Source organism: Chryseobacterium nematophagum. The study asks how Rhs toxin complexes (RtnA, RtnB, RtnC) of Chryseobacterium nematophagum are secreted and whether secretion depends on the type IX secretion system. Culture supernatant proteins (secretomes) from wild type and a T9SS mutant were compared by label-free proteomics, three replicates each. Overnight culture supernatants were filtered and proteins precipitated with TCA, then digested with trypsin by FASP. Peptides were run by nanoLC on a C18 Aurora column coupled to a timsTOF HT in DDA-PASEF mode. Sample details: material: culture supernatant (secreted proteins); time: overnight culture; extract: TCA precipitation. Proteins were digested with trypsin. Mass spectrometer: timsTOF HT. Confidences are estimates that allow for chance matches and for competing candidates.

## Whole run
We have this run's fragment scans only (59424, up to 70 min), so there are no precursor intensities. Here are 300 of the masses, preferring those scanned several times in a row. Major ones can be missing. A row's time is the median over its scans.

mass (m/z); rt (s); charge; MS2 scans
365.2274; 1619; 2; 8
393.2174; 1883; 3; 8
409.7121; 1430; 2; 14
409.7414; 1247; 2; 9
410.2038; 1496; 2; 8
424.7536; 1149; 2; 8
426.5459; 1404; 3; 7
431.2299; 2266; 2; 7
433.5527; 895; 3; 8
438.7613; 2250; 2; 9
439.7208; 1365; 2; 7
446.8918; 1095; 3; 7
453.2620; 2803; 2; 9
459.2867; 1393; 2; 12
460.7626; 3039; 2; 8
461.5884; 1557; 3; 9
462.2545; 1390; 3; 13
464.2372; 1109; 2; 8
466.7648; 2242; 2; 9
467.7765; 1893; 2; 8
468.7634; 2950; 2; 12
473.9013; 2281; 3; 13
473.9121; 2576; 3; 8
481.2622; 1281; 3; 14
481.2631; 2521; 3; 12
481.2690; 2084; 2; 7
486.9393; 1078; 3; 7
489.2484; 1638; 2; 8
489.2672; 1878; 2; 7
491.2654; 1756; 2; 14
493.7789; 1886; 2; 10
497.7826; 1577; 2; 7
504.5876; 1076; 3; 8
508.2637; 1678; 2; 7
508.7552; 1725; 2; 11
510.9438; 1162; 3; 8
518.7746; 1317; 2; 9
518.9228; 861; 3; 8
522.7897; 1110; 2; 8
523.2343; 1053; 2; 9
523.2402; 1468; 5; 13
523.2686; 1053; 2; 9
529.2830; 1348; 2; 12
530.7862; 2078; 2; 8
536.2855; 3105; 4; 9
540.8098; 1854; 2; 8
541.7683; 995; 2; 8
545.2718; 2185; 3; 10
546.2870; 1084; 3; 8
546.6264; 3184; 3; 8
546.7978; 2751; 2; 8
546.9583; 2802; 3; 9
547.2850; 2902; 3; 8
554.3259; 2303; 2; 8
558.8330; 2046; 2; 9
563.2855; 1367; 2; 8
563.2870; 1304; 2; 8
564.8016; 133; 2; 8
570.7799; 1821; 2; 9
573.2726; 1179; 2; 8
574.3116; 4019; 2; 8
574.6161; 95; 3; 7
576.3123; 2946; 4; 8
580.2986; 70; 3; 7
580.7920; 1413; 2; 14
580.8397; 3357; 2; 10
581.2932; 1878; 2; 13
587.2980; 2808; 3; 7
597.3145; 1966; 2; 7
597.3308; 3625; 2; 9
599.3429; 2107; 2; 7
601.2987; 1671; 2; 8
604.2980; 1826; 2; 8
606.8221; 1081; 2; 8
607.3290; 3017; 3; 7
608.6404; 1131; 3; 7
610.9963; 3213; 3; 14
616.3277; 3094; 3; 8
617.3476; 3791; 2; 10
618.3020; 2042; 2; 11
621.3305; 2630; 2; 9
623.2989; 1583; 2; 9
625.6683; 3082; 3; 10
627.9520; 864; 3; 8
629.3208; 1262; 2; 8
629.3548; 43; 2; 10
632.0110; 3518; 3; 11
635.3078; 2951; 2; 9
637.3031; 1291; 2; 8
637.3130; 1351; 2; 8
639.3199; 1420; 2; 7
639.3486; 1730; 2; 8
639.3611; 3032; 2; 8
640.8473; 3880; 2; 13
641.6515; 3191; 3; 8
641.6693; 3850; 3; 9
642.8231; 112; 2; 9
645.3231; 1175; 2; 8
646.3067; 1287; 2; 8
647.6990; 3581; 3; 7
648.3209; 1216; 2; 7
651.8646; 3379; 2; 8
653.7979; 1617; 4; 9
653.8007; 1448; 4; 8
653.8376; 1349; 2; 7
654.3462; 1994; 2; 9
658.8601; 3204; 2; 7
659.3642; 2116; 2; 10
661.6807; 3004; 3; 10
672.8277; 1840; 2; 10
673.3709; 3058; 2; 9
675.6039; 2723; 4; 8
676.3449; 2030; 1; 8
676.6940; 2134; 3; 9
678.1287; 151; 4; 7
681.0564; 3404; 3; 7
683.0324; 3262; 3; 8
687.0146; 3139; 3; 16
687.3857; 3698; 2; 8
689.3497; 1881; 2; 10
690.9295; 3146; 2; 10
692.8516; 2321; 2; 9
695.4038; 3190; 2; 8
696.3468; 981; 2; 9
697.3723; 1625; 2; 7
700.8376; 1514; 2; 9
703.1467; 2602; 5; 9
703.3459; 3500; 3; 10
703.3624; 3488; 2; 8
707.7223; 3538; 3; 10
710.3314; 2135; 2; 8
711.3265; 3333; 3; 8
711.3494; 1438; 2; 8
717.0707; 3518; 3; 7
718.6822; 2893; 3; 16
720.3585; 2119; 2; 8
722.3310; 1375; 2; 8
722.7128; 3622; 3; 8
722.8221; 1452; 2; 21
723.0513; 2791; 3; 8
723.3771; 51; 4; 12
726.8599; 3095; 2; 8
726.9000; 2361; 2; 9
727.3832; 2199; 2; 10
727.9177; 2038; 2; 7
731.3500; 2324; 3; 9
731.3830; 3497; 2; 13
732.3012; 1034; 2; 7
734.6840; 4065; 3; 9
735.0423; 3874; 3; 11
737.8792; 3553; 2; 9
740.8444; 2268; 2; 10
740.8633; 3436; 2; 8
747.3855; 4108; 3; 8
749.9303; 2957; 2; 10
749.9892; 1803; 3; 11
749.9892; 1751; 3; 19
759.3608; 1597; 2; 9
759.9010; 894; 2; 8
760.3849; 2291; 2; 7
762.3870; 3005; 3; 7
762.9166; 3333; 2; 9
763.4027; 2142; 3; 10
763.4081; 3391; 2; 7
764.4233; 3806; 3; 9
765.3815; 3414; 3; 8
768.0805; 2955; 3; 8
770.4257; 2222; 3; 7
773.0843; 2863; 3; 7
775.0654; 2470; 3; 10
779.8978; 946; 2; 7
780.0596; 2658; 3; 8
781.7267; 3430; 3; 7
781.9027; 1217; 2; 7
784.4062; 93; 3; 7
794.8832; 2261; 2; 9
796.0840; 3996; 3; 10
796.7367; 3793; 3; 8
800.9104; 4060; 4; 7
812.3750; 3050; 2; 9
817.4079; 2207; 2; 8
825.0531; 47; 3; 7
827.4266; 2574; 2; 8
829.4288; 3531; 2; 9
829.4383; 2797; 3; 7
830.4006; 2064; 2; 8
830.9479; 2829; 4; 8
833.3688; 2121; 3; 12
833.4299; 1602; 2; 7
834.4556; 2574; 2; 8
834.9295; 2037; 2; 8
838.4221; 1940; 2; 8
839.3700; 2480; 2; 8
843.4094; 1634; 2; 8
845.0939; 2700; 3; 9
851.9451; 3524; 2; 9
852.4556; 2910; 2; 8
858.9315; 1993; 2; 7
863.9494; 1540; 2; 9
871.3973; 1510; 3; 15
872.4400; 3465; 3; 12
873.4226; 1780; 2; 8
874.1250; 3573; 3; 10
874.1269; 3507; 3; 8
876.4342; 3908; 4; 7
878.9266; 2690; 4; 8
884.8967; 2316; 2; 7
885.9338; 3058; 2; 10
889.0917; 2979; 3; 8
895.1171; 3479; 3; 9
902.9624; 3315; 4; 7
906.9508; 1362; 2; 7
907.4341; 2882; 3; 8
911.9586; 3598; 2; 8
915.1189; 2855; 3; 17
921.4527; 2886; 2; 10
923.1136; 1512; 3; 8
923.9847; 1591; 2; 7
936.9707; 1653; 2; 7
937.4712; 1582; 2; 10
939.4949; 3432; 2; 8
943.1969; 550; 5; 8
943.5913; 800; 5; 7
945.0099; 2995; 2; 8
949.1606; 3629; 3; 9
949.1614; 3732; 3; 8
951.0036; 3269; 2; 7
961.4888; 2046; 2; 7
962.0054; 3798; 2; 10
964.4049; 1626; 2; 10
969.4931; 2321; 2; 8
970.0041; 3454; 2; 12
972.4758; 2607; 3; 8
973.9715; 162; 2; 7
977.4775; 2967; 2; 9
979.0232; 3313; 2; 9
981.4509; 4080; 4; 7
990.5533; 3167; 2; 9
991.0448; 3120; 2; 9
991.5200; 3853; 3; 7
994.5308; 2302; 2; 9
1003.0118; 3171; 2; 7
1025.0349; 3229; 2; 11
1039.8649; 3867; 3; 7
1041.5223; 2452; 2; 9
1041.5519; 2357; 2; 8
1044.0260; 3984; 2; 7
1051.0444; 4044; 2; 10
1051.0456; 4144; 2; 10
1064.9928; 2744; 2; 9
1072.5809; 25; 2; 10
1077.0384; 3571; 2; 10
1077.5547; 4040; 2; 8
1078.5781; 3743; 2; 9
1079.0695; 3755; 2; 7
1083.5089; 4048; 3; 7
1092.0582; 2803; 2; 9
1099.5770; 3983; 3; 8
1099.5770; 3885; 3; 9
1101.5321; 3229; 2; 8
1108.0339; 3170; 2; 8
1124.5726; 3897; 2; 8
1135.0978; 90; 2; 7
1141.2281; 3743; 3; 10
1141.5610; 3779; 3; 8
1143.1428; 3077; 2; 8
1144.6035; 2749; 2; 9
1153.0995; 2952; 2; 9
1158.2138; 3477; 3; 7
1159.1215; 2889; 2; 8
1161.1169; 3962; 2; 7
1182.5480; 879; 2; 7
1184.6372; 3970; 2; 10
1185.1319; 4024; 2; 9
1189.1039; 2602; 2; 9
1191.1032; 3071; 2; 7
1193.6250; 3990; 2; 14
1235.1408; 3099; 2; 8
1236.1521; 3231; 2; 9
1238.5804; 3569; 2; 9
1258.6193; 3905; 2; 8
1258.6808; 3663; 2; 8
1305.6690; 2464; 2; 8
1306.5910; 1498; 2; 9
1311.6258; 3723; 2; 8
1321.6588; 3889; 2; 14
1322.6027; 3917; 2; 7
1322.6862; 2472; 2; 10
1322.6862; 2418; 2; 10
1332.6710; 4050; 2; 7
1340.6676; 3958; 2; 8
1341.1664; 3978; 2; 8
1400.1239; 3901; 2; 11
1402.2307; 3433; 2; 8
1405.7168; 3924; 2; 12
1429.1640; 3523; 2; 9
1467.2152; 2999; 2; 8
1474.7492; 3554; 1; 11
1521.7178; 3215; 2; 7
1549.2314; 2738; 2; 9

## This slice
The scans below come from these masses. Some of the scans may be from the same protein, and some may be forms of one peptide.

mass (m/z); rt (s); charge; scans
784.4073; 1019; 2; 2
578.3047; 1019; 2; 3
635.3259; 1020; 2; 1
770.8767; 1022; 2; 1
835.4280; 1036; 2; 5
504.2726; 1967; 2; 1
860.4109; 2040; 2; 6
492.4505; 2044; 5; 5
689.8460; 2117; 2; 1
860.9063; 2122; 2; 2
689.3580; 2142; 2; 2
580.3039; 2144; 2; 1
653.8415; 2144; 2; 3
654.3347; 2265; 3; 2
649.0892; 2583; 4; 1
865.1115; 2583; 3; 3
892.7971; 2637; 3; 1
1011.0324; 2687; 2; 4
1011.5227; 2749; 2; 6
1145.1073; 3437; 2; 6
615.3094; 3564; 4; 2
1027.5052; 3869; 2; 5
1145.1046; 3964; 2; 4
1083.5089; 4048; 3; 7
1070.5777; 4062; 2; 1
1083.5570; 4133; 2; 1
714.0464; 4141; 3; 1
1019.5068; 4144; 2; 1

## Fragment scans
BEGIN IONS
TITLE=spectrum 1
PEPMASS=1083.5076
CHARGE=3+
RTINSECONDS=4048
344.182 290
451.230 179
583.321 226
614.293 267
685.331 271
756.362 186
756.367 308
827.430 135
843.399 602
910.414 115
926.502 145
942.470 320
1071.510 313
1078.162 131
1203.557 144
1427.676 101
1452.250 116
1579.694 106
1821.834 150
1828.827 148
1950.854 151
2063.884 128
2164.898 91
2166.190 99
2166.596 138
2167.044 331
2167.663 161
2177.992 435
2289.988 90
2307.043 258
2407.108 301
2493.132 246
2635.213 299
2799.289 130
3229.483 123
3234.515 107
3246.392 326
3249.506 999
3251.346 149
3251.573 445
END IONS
Marked peaks:
451.230	y3
614.293	y4
685.331	y5
756.367	y6
843.399	y7
942.470	y8
1071.510	y9
1203.557	b21++
1427.676	y12
1579.694	b14
1821.834	b16
1950.854	b17
2177.992	b19
2289.988	b20-NH3
2307.043	b20
2493.132	b22
2635.213	b24
Putative IDs:
  SLYSSHMLDLSEESLEENLEVSAAYFER, probability 90%

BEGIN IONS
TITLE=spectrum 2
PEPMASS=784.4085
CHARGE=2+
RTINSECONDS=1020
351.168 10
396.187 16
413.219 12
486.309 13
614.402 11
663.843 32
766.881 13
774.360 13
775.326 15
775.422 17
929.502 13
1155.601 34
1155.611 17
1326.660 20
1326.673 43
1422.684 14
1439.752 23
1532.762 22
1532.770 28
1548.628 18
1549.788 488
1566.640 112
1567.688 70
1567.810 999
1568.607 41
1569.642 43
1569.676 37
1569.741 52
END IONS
Marked peaks:
396.187	b4-NH3
413.219	b4
486.309	y4
614.402	y5
663.843	y12++
929.502	y8
1155.601	y10
1326.660	y12
1439.752	y13
1567.810	precursor
Putative IDs:
  QIGNPEGEEKPNKK, probability 90%

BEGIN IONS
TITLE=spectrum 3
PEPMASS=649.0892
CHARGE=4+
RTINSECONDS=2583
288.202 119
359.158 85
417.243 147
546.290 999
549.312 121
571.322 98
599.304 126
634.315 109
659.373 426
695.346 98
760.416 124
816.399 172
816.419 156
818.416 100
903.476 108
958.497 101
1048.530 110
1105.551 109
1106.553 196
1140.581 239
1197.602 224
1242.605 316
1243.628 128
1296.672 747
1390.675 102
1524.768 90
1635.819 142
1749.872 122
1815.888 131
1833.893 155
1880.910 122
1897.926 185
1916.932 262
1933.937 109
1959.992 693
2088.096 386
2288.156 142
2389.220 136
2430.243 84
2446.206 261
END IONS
Marked peaks:
288.202	y2
359.158	internal GTAE
417.243	y3
546.290	y4
571.322	internal PINFV
634.315	b6
659.373	y5
695.346	y13++
760.416	y6
818.416	y15++
958.497	b9
1048.530	y10
1105.551	b10
1242.605	y12
1635.819	y15
1749.872	y16
1815.888	b18-H2O
1833.893	b18
1916.932	b19-H2O
1959.992	y18
2088.096	y19
2288.156	y21
2389.220	y22
2446.206	y23
Putative IDs:
  FGTAEKPINFVFHGGSGSTLEEIR, probability 99%

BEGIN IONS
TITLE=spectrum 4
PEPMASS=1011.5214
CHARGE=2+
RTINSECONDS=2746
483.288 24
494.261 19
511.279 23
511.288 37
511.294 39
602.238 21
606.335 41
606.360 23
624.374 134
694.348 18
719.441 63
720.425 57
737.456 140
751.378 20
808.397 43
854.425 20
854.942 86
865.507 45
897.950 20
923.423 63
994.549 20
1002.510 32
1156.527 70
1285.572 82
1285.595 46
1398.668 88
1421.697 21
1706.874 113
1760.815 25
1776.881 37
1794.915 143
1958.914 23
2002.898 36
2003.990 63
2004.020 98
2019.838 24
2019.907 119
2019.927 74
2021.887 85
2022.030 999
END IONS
Marked peaks:
494.261	b5-NH3
511.288	b5
606.360	b6-H2O
624.374	b6
694.348	y7
719.441	b7-H2O
720.425	b7-NH3
737.456	b7
751.378	y8
808.397	y9
854.425	y17++
865.507	b8
897.950	y18++
923.423	y10
1002.510	precursor-H2O++
1285.572	y13
1398.668	y14
1776.881	y18-H2O
1794.915	y18
2022.030	precursor
Putative IDs:
  LNSPVIIQFSN(+0.98)GGAAYNAGK, probability 95%

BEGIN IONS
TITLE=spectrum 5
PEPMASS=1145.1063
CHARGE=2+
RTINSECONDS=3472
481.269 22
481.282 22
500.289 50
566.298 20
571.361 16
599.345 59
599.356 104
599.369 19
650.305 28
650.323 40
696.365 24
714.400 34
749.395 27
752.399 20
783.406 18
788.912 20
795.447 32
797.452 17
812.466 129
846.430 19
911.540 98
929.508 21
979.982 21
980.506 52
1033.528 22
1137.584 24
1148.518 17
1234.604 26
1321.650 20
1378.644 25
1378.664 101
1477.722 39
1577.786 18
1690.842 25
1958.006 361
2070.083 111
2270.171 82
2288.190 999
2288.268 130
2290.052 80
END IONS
Marked peaks:
500.289	b5
571.361	a6
599.356	b6
650.323	y6
696.365	b7-NH3
749.395	y7
788.912	y16++
795.447	b8-NH3
812.466	b8
911.540	b9
1033.528	y10
1234.604	y12
1321.650	y13
1378.664	y14
1477.722	y15
1690.842	y17
1958.006	y20
Putative IDs:
  FALPAVNVVGSSNVNAVMETAAK, probability 99%

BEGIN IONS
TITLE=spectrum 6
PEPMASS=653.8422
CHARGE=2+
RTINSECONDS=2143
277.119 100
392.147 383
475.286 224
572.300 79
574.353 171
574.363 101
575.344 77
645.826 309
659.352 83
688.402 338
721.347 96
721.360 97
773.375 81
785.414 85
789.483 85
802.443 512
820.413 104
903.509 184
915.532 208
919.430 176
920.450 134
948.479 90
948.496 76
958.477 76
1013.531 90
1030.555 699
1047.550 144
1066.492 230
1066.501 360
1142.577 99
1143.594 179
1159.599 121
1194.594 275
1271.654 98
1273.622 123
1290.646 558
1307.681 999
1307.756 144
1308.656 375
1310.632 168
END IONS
Marked peaks:
277.119	b2
392.147	b3
475.286	y4
574.353	y5
688.402	y6
785.414	y7-NH3
802.443	y7
915.532	y8
1013.531	y9-NH3
1030.555	y9
1142.577	y10-NH3
1159.599	y10
Putative IDs:
  FEDLNNVNTLK, probability 99%

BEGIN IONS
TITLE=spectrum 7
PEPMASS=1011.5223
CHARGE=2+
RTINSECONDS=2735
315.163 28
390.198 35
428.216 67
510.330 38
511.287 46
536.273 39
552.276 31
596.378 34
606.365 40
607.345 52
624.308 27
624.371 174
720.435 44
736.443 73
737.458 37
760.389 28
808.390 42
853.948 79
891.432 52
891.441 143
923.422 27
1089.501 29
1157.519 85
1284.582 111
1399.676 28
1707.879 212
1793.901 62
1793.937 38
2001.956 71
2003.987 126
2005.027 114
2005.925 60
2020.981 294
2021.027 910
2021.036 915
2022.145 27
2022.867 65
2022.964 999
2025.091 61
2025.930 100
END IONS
Same precursor as scan 4 and at about the same time. The peaks in common include scan 4's b5, b6, b7, y9 and y10.
Marked peaks:
315.163	b3
511.287	b5
552.276	y5
596.378	a6
606.365	b6-H2O
607.345	b6-NH3
624.371	b6
720.435	b7-NH3
737.458	b7
808.390	y9
923.422	y10
1157.519	y12
1707.879	y17
Putative IDs:
  LNSPVIIQFSN(+0.98)GGAAYNAGK, probability 85%
  other, probability 15%

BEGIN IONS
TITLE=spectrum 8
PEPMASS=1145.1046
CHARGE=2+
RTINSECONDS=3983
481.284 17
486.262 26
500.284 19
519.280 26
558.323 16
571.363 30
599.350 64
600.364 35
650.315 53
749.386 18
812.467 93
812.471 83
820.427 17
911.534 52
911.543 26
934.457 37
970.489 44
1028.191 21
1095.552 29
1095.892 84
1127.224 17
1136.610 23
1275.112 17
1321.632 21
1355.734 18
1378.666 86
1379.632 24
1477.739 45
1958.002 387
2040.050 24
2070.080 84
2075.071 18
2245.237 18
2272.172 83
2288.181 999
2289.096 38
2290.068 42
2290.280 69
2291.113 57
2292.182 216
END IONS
Same precursor as scan 5, but 9 min later. The peaks in common include scan 5's b8, b9, y6, y7, y13, y14, y15 and y20.
Marked peaks:
500.284	b5
519.280	y5
571.363	a6
599.350	b6
650.315	y6
749.386	y7
812.467	b8
820.427	y8
911.534	b9
934.457	y9
970.489	y20-H2O++
1321.632	y13
1355.734	b14
1378.666	y14
1477.739	y15
1958.002	y20
Putative IDs:
  FALPAVNVVGSSNVNAVMETAAK, probability 99%

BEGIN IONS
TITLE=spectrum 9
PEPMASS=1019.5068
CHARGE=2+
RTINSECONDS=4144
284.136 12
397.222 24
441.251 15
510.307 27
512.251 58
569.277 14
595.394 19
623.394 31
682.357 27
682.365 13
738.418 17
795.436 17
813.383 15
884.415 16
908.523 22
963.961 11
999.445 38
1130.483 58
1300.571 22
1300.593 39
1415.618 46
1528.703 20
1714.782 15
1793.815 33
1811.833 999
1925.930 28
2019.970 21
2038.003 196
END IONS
Marked peaks:
397.222	internal LPW
441.251	y3
510.307	b4
512.251	internal PWID
569.277	internal PWIDG
595.394	a5
623.394	b5
682.357	internal PWIDGL
738.418	b6
795.436	b7
813.383	y6
884.415	y7
908.523	b8
999.445	y8
1130.483	y9
1300.593	y11
1415.618	y12
1528.703	y13
1714.782	y14
1793.815	y15-H2O
1811.833	y15
2038.003	precursor
Putative IDs:
  LLPWIDGLMDANEEFFK, probability 99%

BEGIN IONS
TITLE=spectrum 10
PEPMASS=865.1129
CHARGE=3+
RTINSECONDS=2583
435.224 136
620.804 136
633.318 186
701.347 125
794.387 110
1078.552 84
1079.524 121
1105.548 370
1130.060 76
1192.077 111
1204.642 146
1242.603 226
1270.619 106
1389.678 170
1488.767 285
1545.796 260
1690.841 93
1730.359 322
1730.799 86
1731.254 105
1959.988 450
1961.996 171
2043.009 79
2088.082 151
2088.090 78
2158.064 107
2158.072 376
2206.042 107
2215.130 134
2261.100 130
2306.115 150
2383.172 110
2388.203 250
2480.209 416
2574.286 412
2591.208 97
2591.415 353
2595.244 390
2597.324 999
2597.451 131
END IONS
The same neutral mass as scan 3, at another charge and at about the same time. Recurring here: scan 3's b10, y12, y18 and y19.
Marked peaks:
1105.548	b10
1204.642	b11
1242.603	y12
1389.678	y13
1488.767	b13
1545.796	b14
1959.988	y18
2088.090	y19
2306.115	b22
Putative IDs:
  FGTAEKPINFVFHGGSGSTLEEIR, probability 90%

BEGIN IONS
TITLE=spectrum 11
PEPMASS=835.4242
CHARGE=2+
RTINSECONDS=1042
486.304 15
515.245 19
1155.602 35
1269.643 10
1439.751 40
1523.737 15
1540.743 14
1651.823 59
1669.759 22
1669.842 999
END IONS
Compared with scan 2, the neutral mass is about 102.03 Da heavier. Shared peaks include that scan's y4, y10 and y13. Moved by the same mass: that scan's b4 to 515.245 (b5 here).
Marked peaks:
486.304	y4
515.245	b5
1155.602	y10
1269.643	y11
1439.751	y13
1523.737	b14
1669.842	precursor
Putative IDs:
  TQ(+0.98)IGNPEGEEKPNKK, probability 85%
  other, probability 15%

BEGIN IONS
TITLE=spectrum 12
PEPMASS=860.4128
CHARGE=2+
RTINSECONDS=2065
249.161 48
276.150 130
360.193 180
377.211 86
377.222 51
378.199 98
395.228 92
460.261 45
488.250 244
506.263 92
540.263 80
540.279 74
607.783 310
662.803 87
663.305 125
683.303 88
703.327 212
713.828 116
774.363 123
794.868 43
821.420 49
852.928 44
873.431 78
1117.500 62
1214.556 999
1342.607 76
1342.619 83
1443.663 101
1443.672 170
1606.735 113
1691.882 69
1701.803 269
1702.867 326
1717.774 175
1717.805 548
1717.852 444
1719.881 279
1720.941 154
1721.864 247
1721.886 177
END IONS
Marked peaks:
249.161	a2
360.193	b3-H2O
378.199	b3
488.250	b4-H2O
506.263	b4
540.263	y4
607.783	y10++
662.803	y11-H2O++
663.305	y11-NH3++
703.327	y5
713.828	y12-NH3++
774.363	y6
794.868	y13-H2O++
873.431	y7
1117.500	y9
1214.556	y10
1342.619	y11
1443.663	y12
1606.735	y13
Putative IDs:
  LYTQPEDVAYTYEK, probability 99%

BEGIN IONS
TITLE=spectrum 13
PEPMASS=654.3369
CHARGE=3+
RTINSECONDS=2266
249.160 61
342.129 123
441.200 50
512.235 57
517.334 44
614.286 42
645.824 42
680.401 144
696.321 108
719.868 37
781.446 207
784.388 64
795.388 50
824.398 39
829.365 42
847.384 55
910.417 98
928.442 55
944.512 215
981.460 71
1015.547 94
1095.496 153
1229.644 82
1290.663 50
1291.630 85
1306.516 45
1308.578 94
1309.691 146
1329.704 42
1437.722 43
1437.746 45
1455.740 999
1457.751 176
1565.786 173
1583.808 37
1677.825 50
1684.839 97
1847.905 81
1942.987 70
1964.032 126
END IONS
Compared with scan 12, this peptide measures about 241.18 Da heavier. Shifted by that mass: scan 12's y4 to 781.446 (y6 here), y5 to 944.512 (y7 here), y6 to 1015.547 (y8 here), y10 to 1455.740 (y12 here), y11 to 1583.808 (y13 here).
Marked peaks:
249.160	a2
342.129	internal PED
441.200	internal PEDV
512.235	internal PEDVA
517.334	y4
680.401	y5
719.868	y12-NH3++
781.446	y6
829.365	b7-H2O
847.384	b7
928.442	b8-H2O
944.512	y7
1015.547	y8
1229.644	y10
1437.722	y12-H2O
1455.740	y12
1565.786	y13-H2O
1583.808	y13
1684.839	y14
1847.905	y15
Putative IDs:
  LYTQPEDVAYTYEKLK, probability 99%

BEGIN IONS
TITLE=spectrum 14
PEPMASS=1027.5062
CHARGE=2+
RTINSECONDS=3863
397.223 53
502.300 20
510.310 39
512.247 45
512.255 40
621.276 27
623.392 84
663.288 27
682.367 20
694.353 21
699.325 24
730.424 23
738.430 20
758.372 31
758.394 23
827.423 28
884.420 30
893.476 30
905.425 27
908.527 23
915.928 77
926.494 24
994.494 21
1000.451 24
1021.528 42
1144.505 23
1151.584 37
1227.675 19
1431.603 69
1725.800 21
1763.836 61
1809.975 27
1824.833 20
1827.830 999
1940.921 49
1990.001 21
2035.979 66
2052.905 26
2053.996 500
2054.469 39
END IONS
Relative to scan 9, this peptide measures about 16.00 Da heavier. Shared peaks include that scan's b4, b5, b6, b8 and y7. Shifted by that mass: that scan's y12 to 1431.603, y15 to 1827.830.
Marked peaks:
397.223	internal LPW
510.310	b4
512.255	internal PWID
621.276	y10-H2O++
623.392	b5
699.325	y5
738.430	b6
884.420	y7
905.425	y15-H2O++
908.527	b8
1431.603	y12
1763.836	y15-CH4SO
1827.830	y15
1940.921	y16
2053.996	precursor
Putative IDs:
  LLPWIDGLM(+15.99)DANEEFFK, probability 99%

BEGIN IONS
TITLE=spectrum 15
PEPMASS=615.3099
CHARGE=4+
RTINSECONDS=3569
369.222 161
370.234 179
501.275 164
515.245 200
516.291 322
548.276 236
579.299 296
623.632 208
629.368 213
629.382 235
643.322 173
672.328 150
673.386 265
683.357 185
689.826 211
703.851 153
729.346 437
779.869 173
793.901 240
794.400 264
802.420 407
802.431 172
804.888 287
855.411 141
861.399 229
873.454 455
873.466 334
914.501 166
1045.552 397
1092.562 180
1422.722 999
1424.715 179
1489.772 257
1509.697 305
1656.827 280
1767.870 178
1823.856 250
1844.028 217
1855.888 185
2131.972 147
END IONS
Marked peaks:
515.245	y4
673.386	b6
683.357	y12++
802.420	b7
873.454	b8
1422.722	y13
1656.827	y15
1767.870	y16-H2O
Putative IDs:
  HIHTLAEAYGATVILHTDHC(+57.02)AK, probability 90%

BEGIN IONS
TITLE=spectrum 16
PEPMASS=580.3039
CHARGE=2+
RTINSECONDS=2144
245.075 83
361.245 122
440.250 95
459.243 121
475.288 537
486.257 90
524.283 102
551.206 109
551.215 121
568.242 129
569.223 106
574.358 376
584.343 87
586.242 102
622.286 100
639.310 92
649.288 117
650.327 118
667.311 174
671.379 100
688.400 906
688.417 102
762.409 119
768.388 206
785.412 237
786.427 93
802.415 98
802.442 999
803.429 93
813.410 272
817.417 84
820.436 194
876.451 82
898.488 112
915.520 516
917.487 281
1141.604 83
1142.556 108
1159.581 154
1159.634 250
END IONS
Against scan 6, this peptide measures about 147.08 Da lighter. The peaks in common include that scan's y4, y5, y6, y7 and y8. Moved by the same mass: that scan's b3 to 245.075 (b2 here).
Marked peaks:
245.075	b2
361.245	y3
475.288	y4
568.242	b5-H2O
569.223	b5-NH3
574.358	y5
586.242	b5
667.311	b6-H2O
671.379	y6-NH3
688.400	y6
785.412	y7-NH3
802.442	y7
898.488	y8-NH3
915.520	y8
Putative IDs:
  EDLNNVNTLK, probability 99%

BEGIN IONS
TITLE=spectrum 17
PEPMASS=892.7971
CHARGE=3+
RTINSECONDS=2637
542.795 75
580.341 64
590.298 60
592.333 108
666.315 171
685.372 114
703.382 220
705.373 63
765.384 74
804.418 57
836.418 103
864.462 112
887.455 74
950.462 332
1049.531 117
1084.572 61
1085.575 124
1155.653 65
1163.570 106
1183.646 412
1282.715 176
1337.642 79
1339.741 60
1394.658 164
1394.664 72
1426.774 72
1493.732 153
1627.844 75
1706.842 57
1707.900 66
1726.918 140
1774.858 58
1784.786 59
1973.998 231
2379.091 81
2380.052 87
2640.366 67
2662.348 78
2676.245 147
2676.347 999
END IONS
Marked peaks:
542.795	b10++
590.298	b5
592.333	b11++
666.315	y6
685.372	b6-H2O
703.382	b6
705.373	b14-NH3++
765.384	y7
836.418	y8
950.462	y9
1049.531	y10
1084.572	b10
1155.653	a11
1163.570	y11
1183.646	b11
1282.715	b12
1337.642	y13
1339.741	b13
1394.658	y14
1426.774	b14
1493.732	y15
1627.844	b16
1706.842	y17
1726.918	b17
1973.998	y20
Putative IDs:
  ENKFALPAVNVVGSSNVNAVM(+15.99)ETAAK, probability 99%

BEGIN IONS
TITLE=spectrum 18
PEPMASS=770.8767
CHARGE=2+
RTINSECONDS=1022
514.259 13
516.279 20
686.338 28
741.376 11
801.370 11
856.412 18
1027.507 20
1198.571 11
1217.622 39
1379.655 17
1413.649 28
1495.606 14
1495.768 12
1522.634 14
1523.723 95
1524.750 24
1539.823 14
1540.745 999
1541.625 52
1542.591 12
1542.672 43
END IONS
Marked peaks:
514.259	b5
1027.507	y9
1198.571	y11
Putative IDs:
  TQIGNPEGEEKPNK, probability 60%
  other, probability 40%

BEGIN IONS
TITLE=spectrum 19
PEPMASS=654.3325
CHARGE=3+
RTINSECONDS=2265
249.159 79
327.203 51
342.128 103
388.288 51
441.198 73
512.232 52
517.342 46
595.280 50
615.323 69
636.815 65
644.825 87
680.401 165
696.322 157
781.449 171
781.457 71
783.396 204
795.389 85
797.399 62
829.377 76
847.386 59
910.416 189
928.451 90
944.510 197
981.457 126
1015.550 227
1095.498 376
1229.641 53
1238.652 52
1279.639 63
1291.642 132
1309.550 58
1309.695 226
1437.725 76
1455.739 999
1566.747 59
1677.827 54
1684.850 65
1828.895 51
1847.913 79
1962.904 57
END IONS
Same precursor as scan 13 and at about the same time. Shared peaks include that scan's y5, y6, y7, y8, y10, y12, y14 and y15.
Marked peaks:
249.159	a2
388.288	y3
441.198	internal PEDV
517.342	y4
615.323	y10++
680.401	y5
781.449	y6
783.396	y13-H2O++
829.377	b7-H2O
847.386	b7
928.451	b8-H2O
944.510	y7
1015.550	y8
1229.641	y10
1437.725	y12-H2O
1455.739	y12
1684.850	y14
1847.913	y15
Putative IDs:
  LYTQPEDVAYTYEKLK, probability 99%

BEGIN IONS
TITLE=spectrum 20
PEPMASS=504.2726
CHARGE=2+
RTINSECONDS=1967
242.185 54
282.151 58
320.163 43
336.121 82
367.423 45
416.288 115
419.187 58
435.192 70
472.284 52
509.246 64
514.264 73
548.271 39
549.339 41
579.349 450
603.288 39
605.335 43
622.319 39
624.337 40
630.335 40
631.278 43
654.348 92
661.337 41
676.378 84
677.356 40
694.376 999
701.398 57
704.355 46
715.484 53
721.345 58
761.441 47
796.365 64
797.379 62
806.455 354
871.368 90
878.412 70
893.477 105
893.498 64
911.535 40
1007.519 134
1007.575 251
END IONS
Marked peaks:
242.185	y2-H2O
320.163	internal YGV
336.121	internal DYG
416.288	y4
579.349	y5
631.278	b6-H2O
676.378	y6-H2O
677.356	y6-NH3
694.376	y6
Putative IDs:
  EAIDYGVIK, probability 90%

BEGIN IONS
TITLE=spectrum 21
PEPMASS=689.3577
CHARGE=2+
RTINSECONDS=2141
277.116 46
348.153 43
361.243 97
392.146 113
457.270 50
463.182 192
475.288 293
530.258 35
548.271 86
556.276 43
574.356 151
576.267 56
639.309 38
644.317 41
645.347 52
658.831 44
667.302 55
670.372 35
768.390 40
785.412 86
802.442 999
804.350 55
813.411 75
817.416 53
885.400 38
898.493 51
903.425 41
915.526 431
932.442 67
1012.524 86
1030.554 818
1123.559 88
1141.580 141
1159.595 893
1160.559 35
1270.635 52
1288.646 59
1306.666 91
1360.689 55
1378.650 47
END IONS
Compared with scan 6, the neutral mass is about 71.03 Da heavier. The peaks in common include scan 6's y4, y5, y7, y8, y9 and y10. Moved by the same mass: that scan's b2 to 348.153 (b3 here), b3 to 463.182 (b4 here).
Marked peaks:
277.116	internal FE
348.153	b3
361.243	y3
392.146	internal FED
463.182	b4
475.288	y4
548.271	a5
574.356	y5
576.267	b5
785.412	y7-NH3
802.442	y7
804.350	b7
898.493	y8-NH3
903.425	b8
915.526	y8
1030.554	y9
1141.580	y10-H2O
1159.595	y10
1288.646	y11-H2O
1306.666	y11
Putative IDs:
  AFEDLNNVNTLK, probability 99%

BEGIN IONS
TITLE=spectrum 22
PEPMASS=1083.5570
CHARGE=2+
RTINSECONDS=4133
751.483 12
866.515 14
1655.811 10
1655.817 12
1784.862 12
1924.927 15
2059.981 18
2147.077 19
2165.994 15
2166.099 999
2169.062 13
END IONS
Marked peaks:
751.483	b6
866.515	b7
1924.927	y16
2166.099	precursor
Putative IDs:
  KLLPWIDGLMDANEEFFK, probability 60%
  other, probability 40%

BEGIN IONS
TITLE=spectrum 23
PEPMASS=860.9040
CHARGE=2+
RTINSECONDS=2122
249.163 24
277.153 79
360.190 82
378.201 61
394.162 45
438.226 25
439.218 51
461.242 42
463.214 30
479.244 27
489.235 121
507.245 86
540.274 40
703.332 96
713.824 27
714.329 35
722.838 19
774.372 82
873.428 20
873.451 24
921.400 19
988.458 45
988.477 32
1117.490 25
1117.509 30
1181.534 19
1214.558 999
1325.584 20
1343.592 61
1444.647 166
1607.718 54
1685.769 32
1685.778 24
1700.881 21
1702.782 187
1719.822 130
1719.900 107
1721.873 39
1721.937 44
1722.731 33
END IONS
Relative to scan 12, this peptide measures about 0.98 Da heavier. Recurring here: that scan's b3, y4, y5, y6, y7, y9 and y10. Shifted by that mass: that scan's b4 to 507.245, y11 to 1343.592, y12 to 1444.647, y13 to 1607.718.
Marked peaks:
249.163	a2
277.153	b2
360.190	b3-H2O
378.201	b3
394.162	internal YTQ(+0.98)
439.218	y3
489.235	b4-H2O
507.245	b4
540.274	y4
703.332	y5
713.824	y12-H2O++
714.329	y12-H2O++ isotope
722.838	y12++
774.372	y6
873.428	y7
988.458	y8
1117.509	y9
1181.534	b10
1214.558	y10
1325.584	y11-H2O
1343.592	y11
1444.647	y12
1607.718	y13
Putative IDs:
  LYTQ(+0.98)PEDVAYTYEK, probability 99%

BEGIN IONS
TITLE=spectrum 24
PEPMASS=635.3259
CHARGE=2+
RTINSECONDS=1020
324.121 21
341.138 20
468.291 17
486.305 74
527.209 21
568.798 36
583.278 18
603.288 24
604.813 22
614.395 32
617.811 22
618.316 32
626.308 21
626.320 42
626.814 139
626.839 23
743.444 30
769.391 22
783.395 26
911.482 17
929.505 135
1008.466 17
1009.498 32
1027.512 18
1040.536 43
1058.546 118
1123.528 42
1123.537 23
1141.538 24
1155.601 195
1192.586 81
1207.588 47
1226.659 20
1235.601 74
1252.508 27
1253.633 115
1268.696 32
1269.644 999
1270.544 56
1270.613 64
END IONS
Relative to scan 2, the neutral mass is about 298.17 Da lighter. The peaks in common include that scan's y4, y5, y8 and y10.
Marked peaks:
324.121	b3-NH3
468.291	y4-H2O
486.305	y4
527.209	b5
614.395	y5
626.320	precursor-H2O++
626.814	precursor-NH3++
743.444	y6
929.505	y8
1040.536	y9-H2O
1058.546	y9
1123.537	b10
1155.601	y10
1269.644	precursor
Putative IDs:
  NPEGEEKPNKK, probability 99%

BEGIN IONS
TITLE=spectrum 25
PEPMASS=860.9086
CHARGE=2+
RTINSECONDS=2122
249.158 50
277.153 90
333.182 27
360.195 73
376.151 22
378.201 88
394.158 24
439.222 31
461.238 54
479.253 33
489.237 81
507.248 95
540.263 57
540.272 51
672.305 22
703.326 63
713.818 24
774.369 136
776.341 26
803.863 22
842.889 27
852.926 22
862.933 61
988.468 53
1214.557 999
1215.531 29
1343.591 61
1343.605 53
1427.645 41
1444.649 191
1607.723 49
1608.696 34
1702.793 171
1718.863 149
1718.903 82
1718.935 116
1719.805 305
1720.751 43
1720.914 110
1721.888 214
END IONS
The same precursor as scan 23 and at about the same time. Shared peaks include that scan's y4, y5, y6, y8, y10, y11, y12 and y13.
Marked peaks:
249.158	a2
277.153	b2
360.195	b3-H2O
376.151	internal YTQ(+0.98)-H2O
378.201	b3
394.158	internal YTQ(+0.98)
439.222	y3
479.253	a4
489.237	b4-H2O
507.248	b4
540.263	y4
672.305	y11++
703.326	y5
713.818	y12-H2O++
774.369	y6
988.468	y8
1214.557	y10
1343.605	y11
1427.645	b12-H2O
1444.649	y12
1607.723	y13
Putative IDs:
  LYTQ(+0.98)PEDVAYTYEK, probability 99%

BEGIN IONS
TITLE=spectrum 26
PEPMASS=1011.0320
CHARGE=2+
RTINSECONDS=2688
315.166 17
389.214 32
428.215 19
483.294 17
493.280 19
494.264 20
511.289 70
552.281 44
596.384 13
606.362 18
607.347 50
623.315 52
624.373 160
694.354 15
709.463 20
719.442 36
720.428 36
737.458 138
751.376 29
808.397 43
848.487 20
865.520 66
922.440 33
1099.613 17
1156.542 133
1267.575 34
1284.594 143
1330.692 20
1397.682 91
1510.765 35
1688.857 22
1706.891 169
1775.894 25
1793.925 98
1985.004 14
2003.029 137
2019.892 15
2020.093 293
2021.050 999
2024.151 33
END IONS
Compared with scan 4, this peptide measures about 0.98 Da lighter. The peaks in common include that scan's b5, b6, b7, b8, y7, y8 and y9. Moved by the same mass: scan 4's y10 to 922.440, y13 to 1284.594, y14 to 1397.682, y18 to 1793.925.
Marked peaks:
315.166	b3
389.214	y4
483.294	a5
493.280	b5-H2O
494.264	b5-NH3
511.289	b5
552.281	y5
606.362	b6-H2O
607.347	b6-NH3
623.315	y6
624.373	b6
694.354	y7
709.463	a7
719.442	b7-H2O
720.428	b7-NH3
737.458	b7
751.376	y8
808.397	y9
848.487	b8-NH3
865.520	b8
922.440	y10
1099.613	b10
1156.542	y12
1267.575	y13-NH3
1284.594	y13
1397.682	y14
1510.765	y15
1706.891	y17
1793.925	y18
2021.050	precursor
Putative IDs:
  LNSPVIIQFSNGGAAYNAGK, probability 98%

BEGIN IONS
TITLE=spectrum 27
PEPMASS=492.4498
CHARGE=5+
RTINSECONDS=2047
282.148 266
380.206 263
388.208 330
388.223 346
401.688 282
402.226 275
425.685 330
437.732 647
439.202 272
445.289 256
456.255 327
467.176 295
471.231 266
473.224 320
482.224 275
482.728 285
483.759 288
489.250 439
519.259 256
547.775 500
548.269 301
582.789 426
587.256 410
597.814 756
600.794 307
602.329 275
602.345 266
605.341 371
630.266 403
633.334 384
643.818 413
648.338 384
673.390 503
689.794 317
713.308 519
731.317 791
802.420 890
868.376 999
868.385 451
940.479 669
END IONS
Marked peaks:
388.208	b3
425.685	y7-H2O++
482.224	y8-H2O++
482.728	y8-NH3++
489.250	b4
547.775	y9++
582.789	b11++
602.345	b5
630.266	y5
673.390	b6
713.308	y6-H2O
731.317	y6
802.420	b7
868.376	y7
Putative IDs:
  HIHTLAEAYGATVILHTDHC(+57.02)AK, probability 90%

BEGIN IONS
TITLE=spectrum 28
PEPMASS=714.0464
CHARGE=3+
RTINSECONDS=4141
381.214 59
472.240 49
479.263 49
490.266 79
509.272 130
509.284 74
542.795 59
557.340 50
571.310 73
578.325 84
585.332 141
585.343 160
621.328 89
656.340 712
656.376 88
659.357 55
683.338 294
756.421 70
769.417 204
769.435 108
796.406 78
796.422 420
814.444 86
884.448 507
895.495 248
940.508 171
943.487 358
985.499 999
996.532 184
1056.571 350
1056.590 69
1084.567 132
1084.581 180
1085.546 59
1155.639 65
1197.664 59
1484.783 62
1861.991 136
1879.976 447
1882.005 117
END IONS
Marked peaks:
381.214	y3
509.272	y4
585.343	b6
656.340	y5
656.376	b7
769.417	y6
814.444	b9
884.448	y7
943.487	b10
985.499	y8
1056.571	b11
1084.567	y9
1155.639	b12
1879.976	y18
Putative IDs:
  IFPAGVATGQ(+0.98)LVTDIFQYAK, probability 98%

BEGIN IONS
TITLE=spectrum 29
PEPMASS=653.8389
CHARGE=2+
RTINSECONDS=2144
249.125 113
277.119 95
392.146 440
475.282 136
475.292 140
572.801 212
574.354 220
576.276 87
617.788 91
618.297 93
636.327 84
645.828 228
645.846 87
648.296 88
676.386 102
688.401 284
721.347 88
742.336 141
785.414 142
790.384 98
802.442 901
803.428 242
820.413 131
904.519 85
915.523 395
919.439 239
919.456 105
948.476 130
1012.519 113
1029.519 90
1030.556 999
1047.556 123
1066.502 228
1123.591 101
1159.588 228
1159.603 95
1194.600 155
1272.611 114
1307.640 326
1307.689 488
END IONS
The same precursor as scan 6 and at about the same time. The peaks in common include that scan's b3, y4, y5, y6, y7, y8, y9 and y10.
Marked peaks:
249.125	a2
277.119	b2
392.146	b3
475.292	y4
574.354	y5
688.401	y6
785.414	y7-NH3
802.442	y7
915.523	y8
1030.556	y9
1159.588	y10
Putative IDs:
  FEDLNNVNTLK, probability 99%

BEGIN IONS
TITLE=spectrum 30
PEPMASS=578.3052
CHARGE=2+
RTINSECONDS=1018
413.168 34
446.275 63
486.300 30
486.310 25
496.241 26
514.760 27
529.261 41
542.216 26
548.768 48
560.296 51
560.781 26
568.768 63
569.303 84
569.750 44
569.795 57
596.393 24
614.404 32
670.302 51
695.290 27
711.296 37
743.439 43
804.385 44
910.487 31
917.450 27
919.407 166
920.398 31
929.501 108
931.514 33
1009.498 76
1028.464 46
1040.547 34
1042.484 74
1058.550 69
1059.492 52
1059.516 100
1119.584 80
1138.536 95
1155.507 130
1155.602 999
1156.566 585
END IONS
Against scan 24, the neutral mass is about 114.04 Da lighter. The peaks in common include that scan's y4, y5, y6, y8 and y9. Moved by the same mass: scan 24's b5 to 413.168 (b4 here), b10 to 1009.498 (b9 here).
Marked peaks:
413.168	b4
486.300	y4
496.241	b9-H2O++
542.216	b5
569.303	precursor-H2O++
569.795	precursor-NH3++
614.404	y5
670.302	b6
743.439	y6
929.501	y8
1009.498	b9
1040.547	y9-H2O
1058.550	y9
1155.602	precursor
Putative IDs:
  PEGEEKPNKK, probability 99%

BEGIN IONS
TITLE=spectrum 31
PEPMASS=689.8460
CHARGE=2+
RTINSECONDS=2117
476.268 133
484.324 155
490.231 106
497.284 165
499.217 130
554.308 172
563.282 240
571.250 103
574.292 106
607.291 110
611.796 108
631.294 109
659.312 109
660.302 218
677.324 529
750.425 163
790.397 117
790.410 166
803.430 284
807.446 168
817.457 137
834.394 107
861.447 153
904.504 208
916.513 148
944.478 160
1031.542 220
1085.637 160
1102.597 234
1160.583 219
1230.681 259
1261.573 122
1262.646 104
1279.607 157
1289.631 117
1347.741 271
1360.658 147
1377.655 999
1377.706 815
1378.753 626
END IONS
Against scan 21, the neutral mass is about 0.98 Da heavier. Shifted by that mass: that scan's y7 to 803.430, y8 to 916.513, y9 to 1031.542, y10 to 1160.583.
Marked peaks:
803.430	y7
916.513	y8
1031.542	y9
1160.583	y10
1289.631	y11-H2O
Putative IDs:
  AFEDLNNVN(+0.98)TLK, probability 65%
  AFEDLNN(+0.98)VNTLK, probability 10%
  AFEDLN(+0.98)NVNTLK, probability 10%
  other, probability 15%
The peaks do not settle the modification site.

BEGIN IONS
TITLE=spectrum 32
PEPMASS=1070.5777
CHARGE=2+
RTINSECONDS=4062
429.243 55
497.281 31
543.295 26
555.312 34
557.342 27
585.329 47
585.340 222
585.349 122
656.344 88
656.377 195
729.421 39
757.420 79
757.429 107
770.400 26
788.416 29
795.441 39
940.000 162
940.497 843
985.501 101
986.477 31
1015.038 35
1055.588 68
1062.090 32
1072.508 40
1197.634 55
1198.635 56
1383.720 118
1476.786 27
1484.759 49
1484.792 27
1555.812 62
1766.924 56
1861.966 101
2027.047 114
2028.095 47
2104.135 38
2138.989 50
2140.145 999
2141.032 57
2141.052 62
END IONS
Marked peaks:
429.243	b4
557.342	a6
585.340	b6
656.377	b7
757.420	b8
770.400	y6
940.497	y18++
986.477	y8
1055.588	b11
1198.635	y10
1383.720	y12
1484.759	y13
1555.812	y14
1861.966	y18-H2O
2027.047	y19
2140.145	precursor
Putative IDs:
  IFPAGVATGQLVTDIFQ(+0.98)YAK, probability 20%
  IFPAGVATGQ(+0.98)LVTDIFQYAK, probability 10%
  other, probability 70%
The peaks do not settle the modification site.

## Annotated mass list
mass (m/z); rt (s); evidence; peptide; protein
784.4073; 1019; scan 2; QIGNPEGEEKPNKK; Fructose-bisphosphate aldolase (A0A3M7LDN2)
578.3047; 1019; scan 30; PEGEEKPNKK; Fructose-bisphosphate aldolase (A0A3M7LDN2)
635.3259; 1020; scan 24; NPEGEEKPNKK; Fructose-bisphosphate aldolase (A0A3M7LDN2)
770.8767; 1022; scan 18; TQIGNPEGEEKPNK (uncertain); Fructose-bisphosphate aldolase (A0A3M7LDN2), if the peptide is right
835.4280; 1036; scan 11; TQ(+0.98)IGNPEGEEKPNKK; Fructose-bisphosphate aldolase (A0A3M7LDN2)
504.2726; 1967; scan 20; EAIDYGVIK; Fructose-bisphosphate aldolase (A0A3M7LDN2)
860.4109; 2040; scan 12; LYTQPEDVAYTYEK; Fructose-bisphosphate aldolase (A0A3M7LDN2)
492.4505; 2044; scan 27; HIHTLAEAYGATVILHTDHC(+57.02)AK; Fructose-bisphosphate aldolase (A0A3M7LDN2)
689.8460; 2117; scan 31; AFEDLNNVN(+0.98)TLK (site uncertain); Fructose-bisphosphate aldolase (A0A3M7LDN2)
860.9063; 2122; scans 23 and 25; LYTQ(+0.98)PEDVAYTYEK; Fructose-bisphosphate aldolase (A0A3M7LDN2)
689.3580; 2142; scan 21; AFEDLNNVNTLK; Fructose-bisphosphate aldolase (A0A3M7LDN2)
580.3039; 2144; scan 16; EDLNNVNTLK; Fructose-bisphosphate aldolase (A0A3M7LDN2)
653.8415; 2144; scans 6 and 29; FEDLNNVNTLK; Fructose-bisphosphate aldolase (A0A3M7LDN2)
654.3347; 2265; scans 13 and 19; LYTQPEDVAYTYEKLK; Fructose-bisphosphate aldolase (A0A3M7LDN2)
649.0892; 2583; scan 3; FGTAEKPINFVFHGGSGSTLEEIR; Fructose-bisphosphate aldolase (A0A3M7LDN2)
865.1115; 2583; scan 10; FGTAEKPINFVFHGGSGSTLEEIR; Fructose-bisphosphate aldolase (A0A3M7LDN2)
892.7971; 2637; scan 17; ENKFALPAVNVVGSSNVNAVM(+15.99)ETAAK; Fructose-bisphosphate aldolase (A0A3M7LDN2)
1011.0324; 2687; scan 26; LNSPVIIQFSNGGAAYNAGK; Fructose-bisphosphate aldolase (A0A3M7LDN2)
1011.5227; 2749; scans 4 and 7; LNSPVIIQFSN(+0.98)GGAAYNAGK; Fructose-bisphosphate aldolase (A0A3M7LDN2)
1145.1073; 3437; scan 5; FALPAVNVVGSSNVNAVMETAAK; Fructose-bisphosphate aldolase (A0A3M7LDN2)
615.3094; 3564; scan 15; HIHTLAEAYGATVILHTDHC(+57.02)AK; Fructose-bisphosphate aldolase (A0A3M7LDN2)
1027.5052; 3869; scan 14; LLPWIDGLM(+15.99)DANEEFFK; Fructose-bisphosphate aldolase (A0A3M7LDN2)
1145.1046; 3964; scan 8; FALPAVNVVGSSNVNAVMETAAK; Fructose-bisphosphate aldolase (A0A3M7LDN2)
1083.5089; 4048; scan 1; SLYSSHMLDLSEESLEENLEVSAAYFER; Fructose-bisphosphate aldolase (A0A3M7LDN2)
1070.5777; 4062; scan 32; IFPAGVATGQLVTDIFQ(+0.98)YAK (only a guess); Fructose-bisphosphate aldolase (A0A3M7LDN2), if the peptide is right
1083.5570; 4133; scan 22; KLLPWIDGLMDANEEFFK (uncertain); Fructose-bisphosphate aldolase (A0A3M7LDN2), if the peptide is right
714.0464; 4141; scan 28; IFPAGVATGQ(+0.98)LVTDIFQYAK; Fructose-bisphosphate aldolase (A0A3M7LDN2)
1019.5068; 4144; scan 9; LLPWIDGLMDANEEFFK; Fructose-bisphosphate aldolase (A0A3M7LDN2)

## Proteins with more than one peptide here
- Scans 1, 2, 3, 4, 5, 6, 7, 8, 9, 10, 11, 12, 13, 14, 15, 16, 17, 19, 20, 21, 23, 24, 25, 26, 27, 28, 29, 30 and 31: 18 peptides of Fructose-bisphosphate aldolase (D1632_02470, A0A3M7LDN2). These scans cover residues 4-69, 89-110, 112-128, 133-160, 192-207, 249-281, 309-323 and 345-356 of its 356 residues. Scans 18, 22 and 32 may belong here too.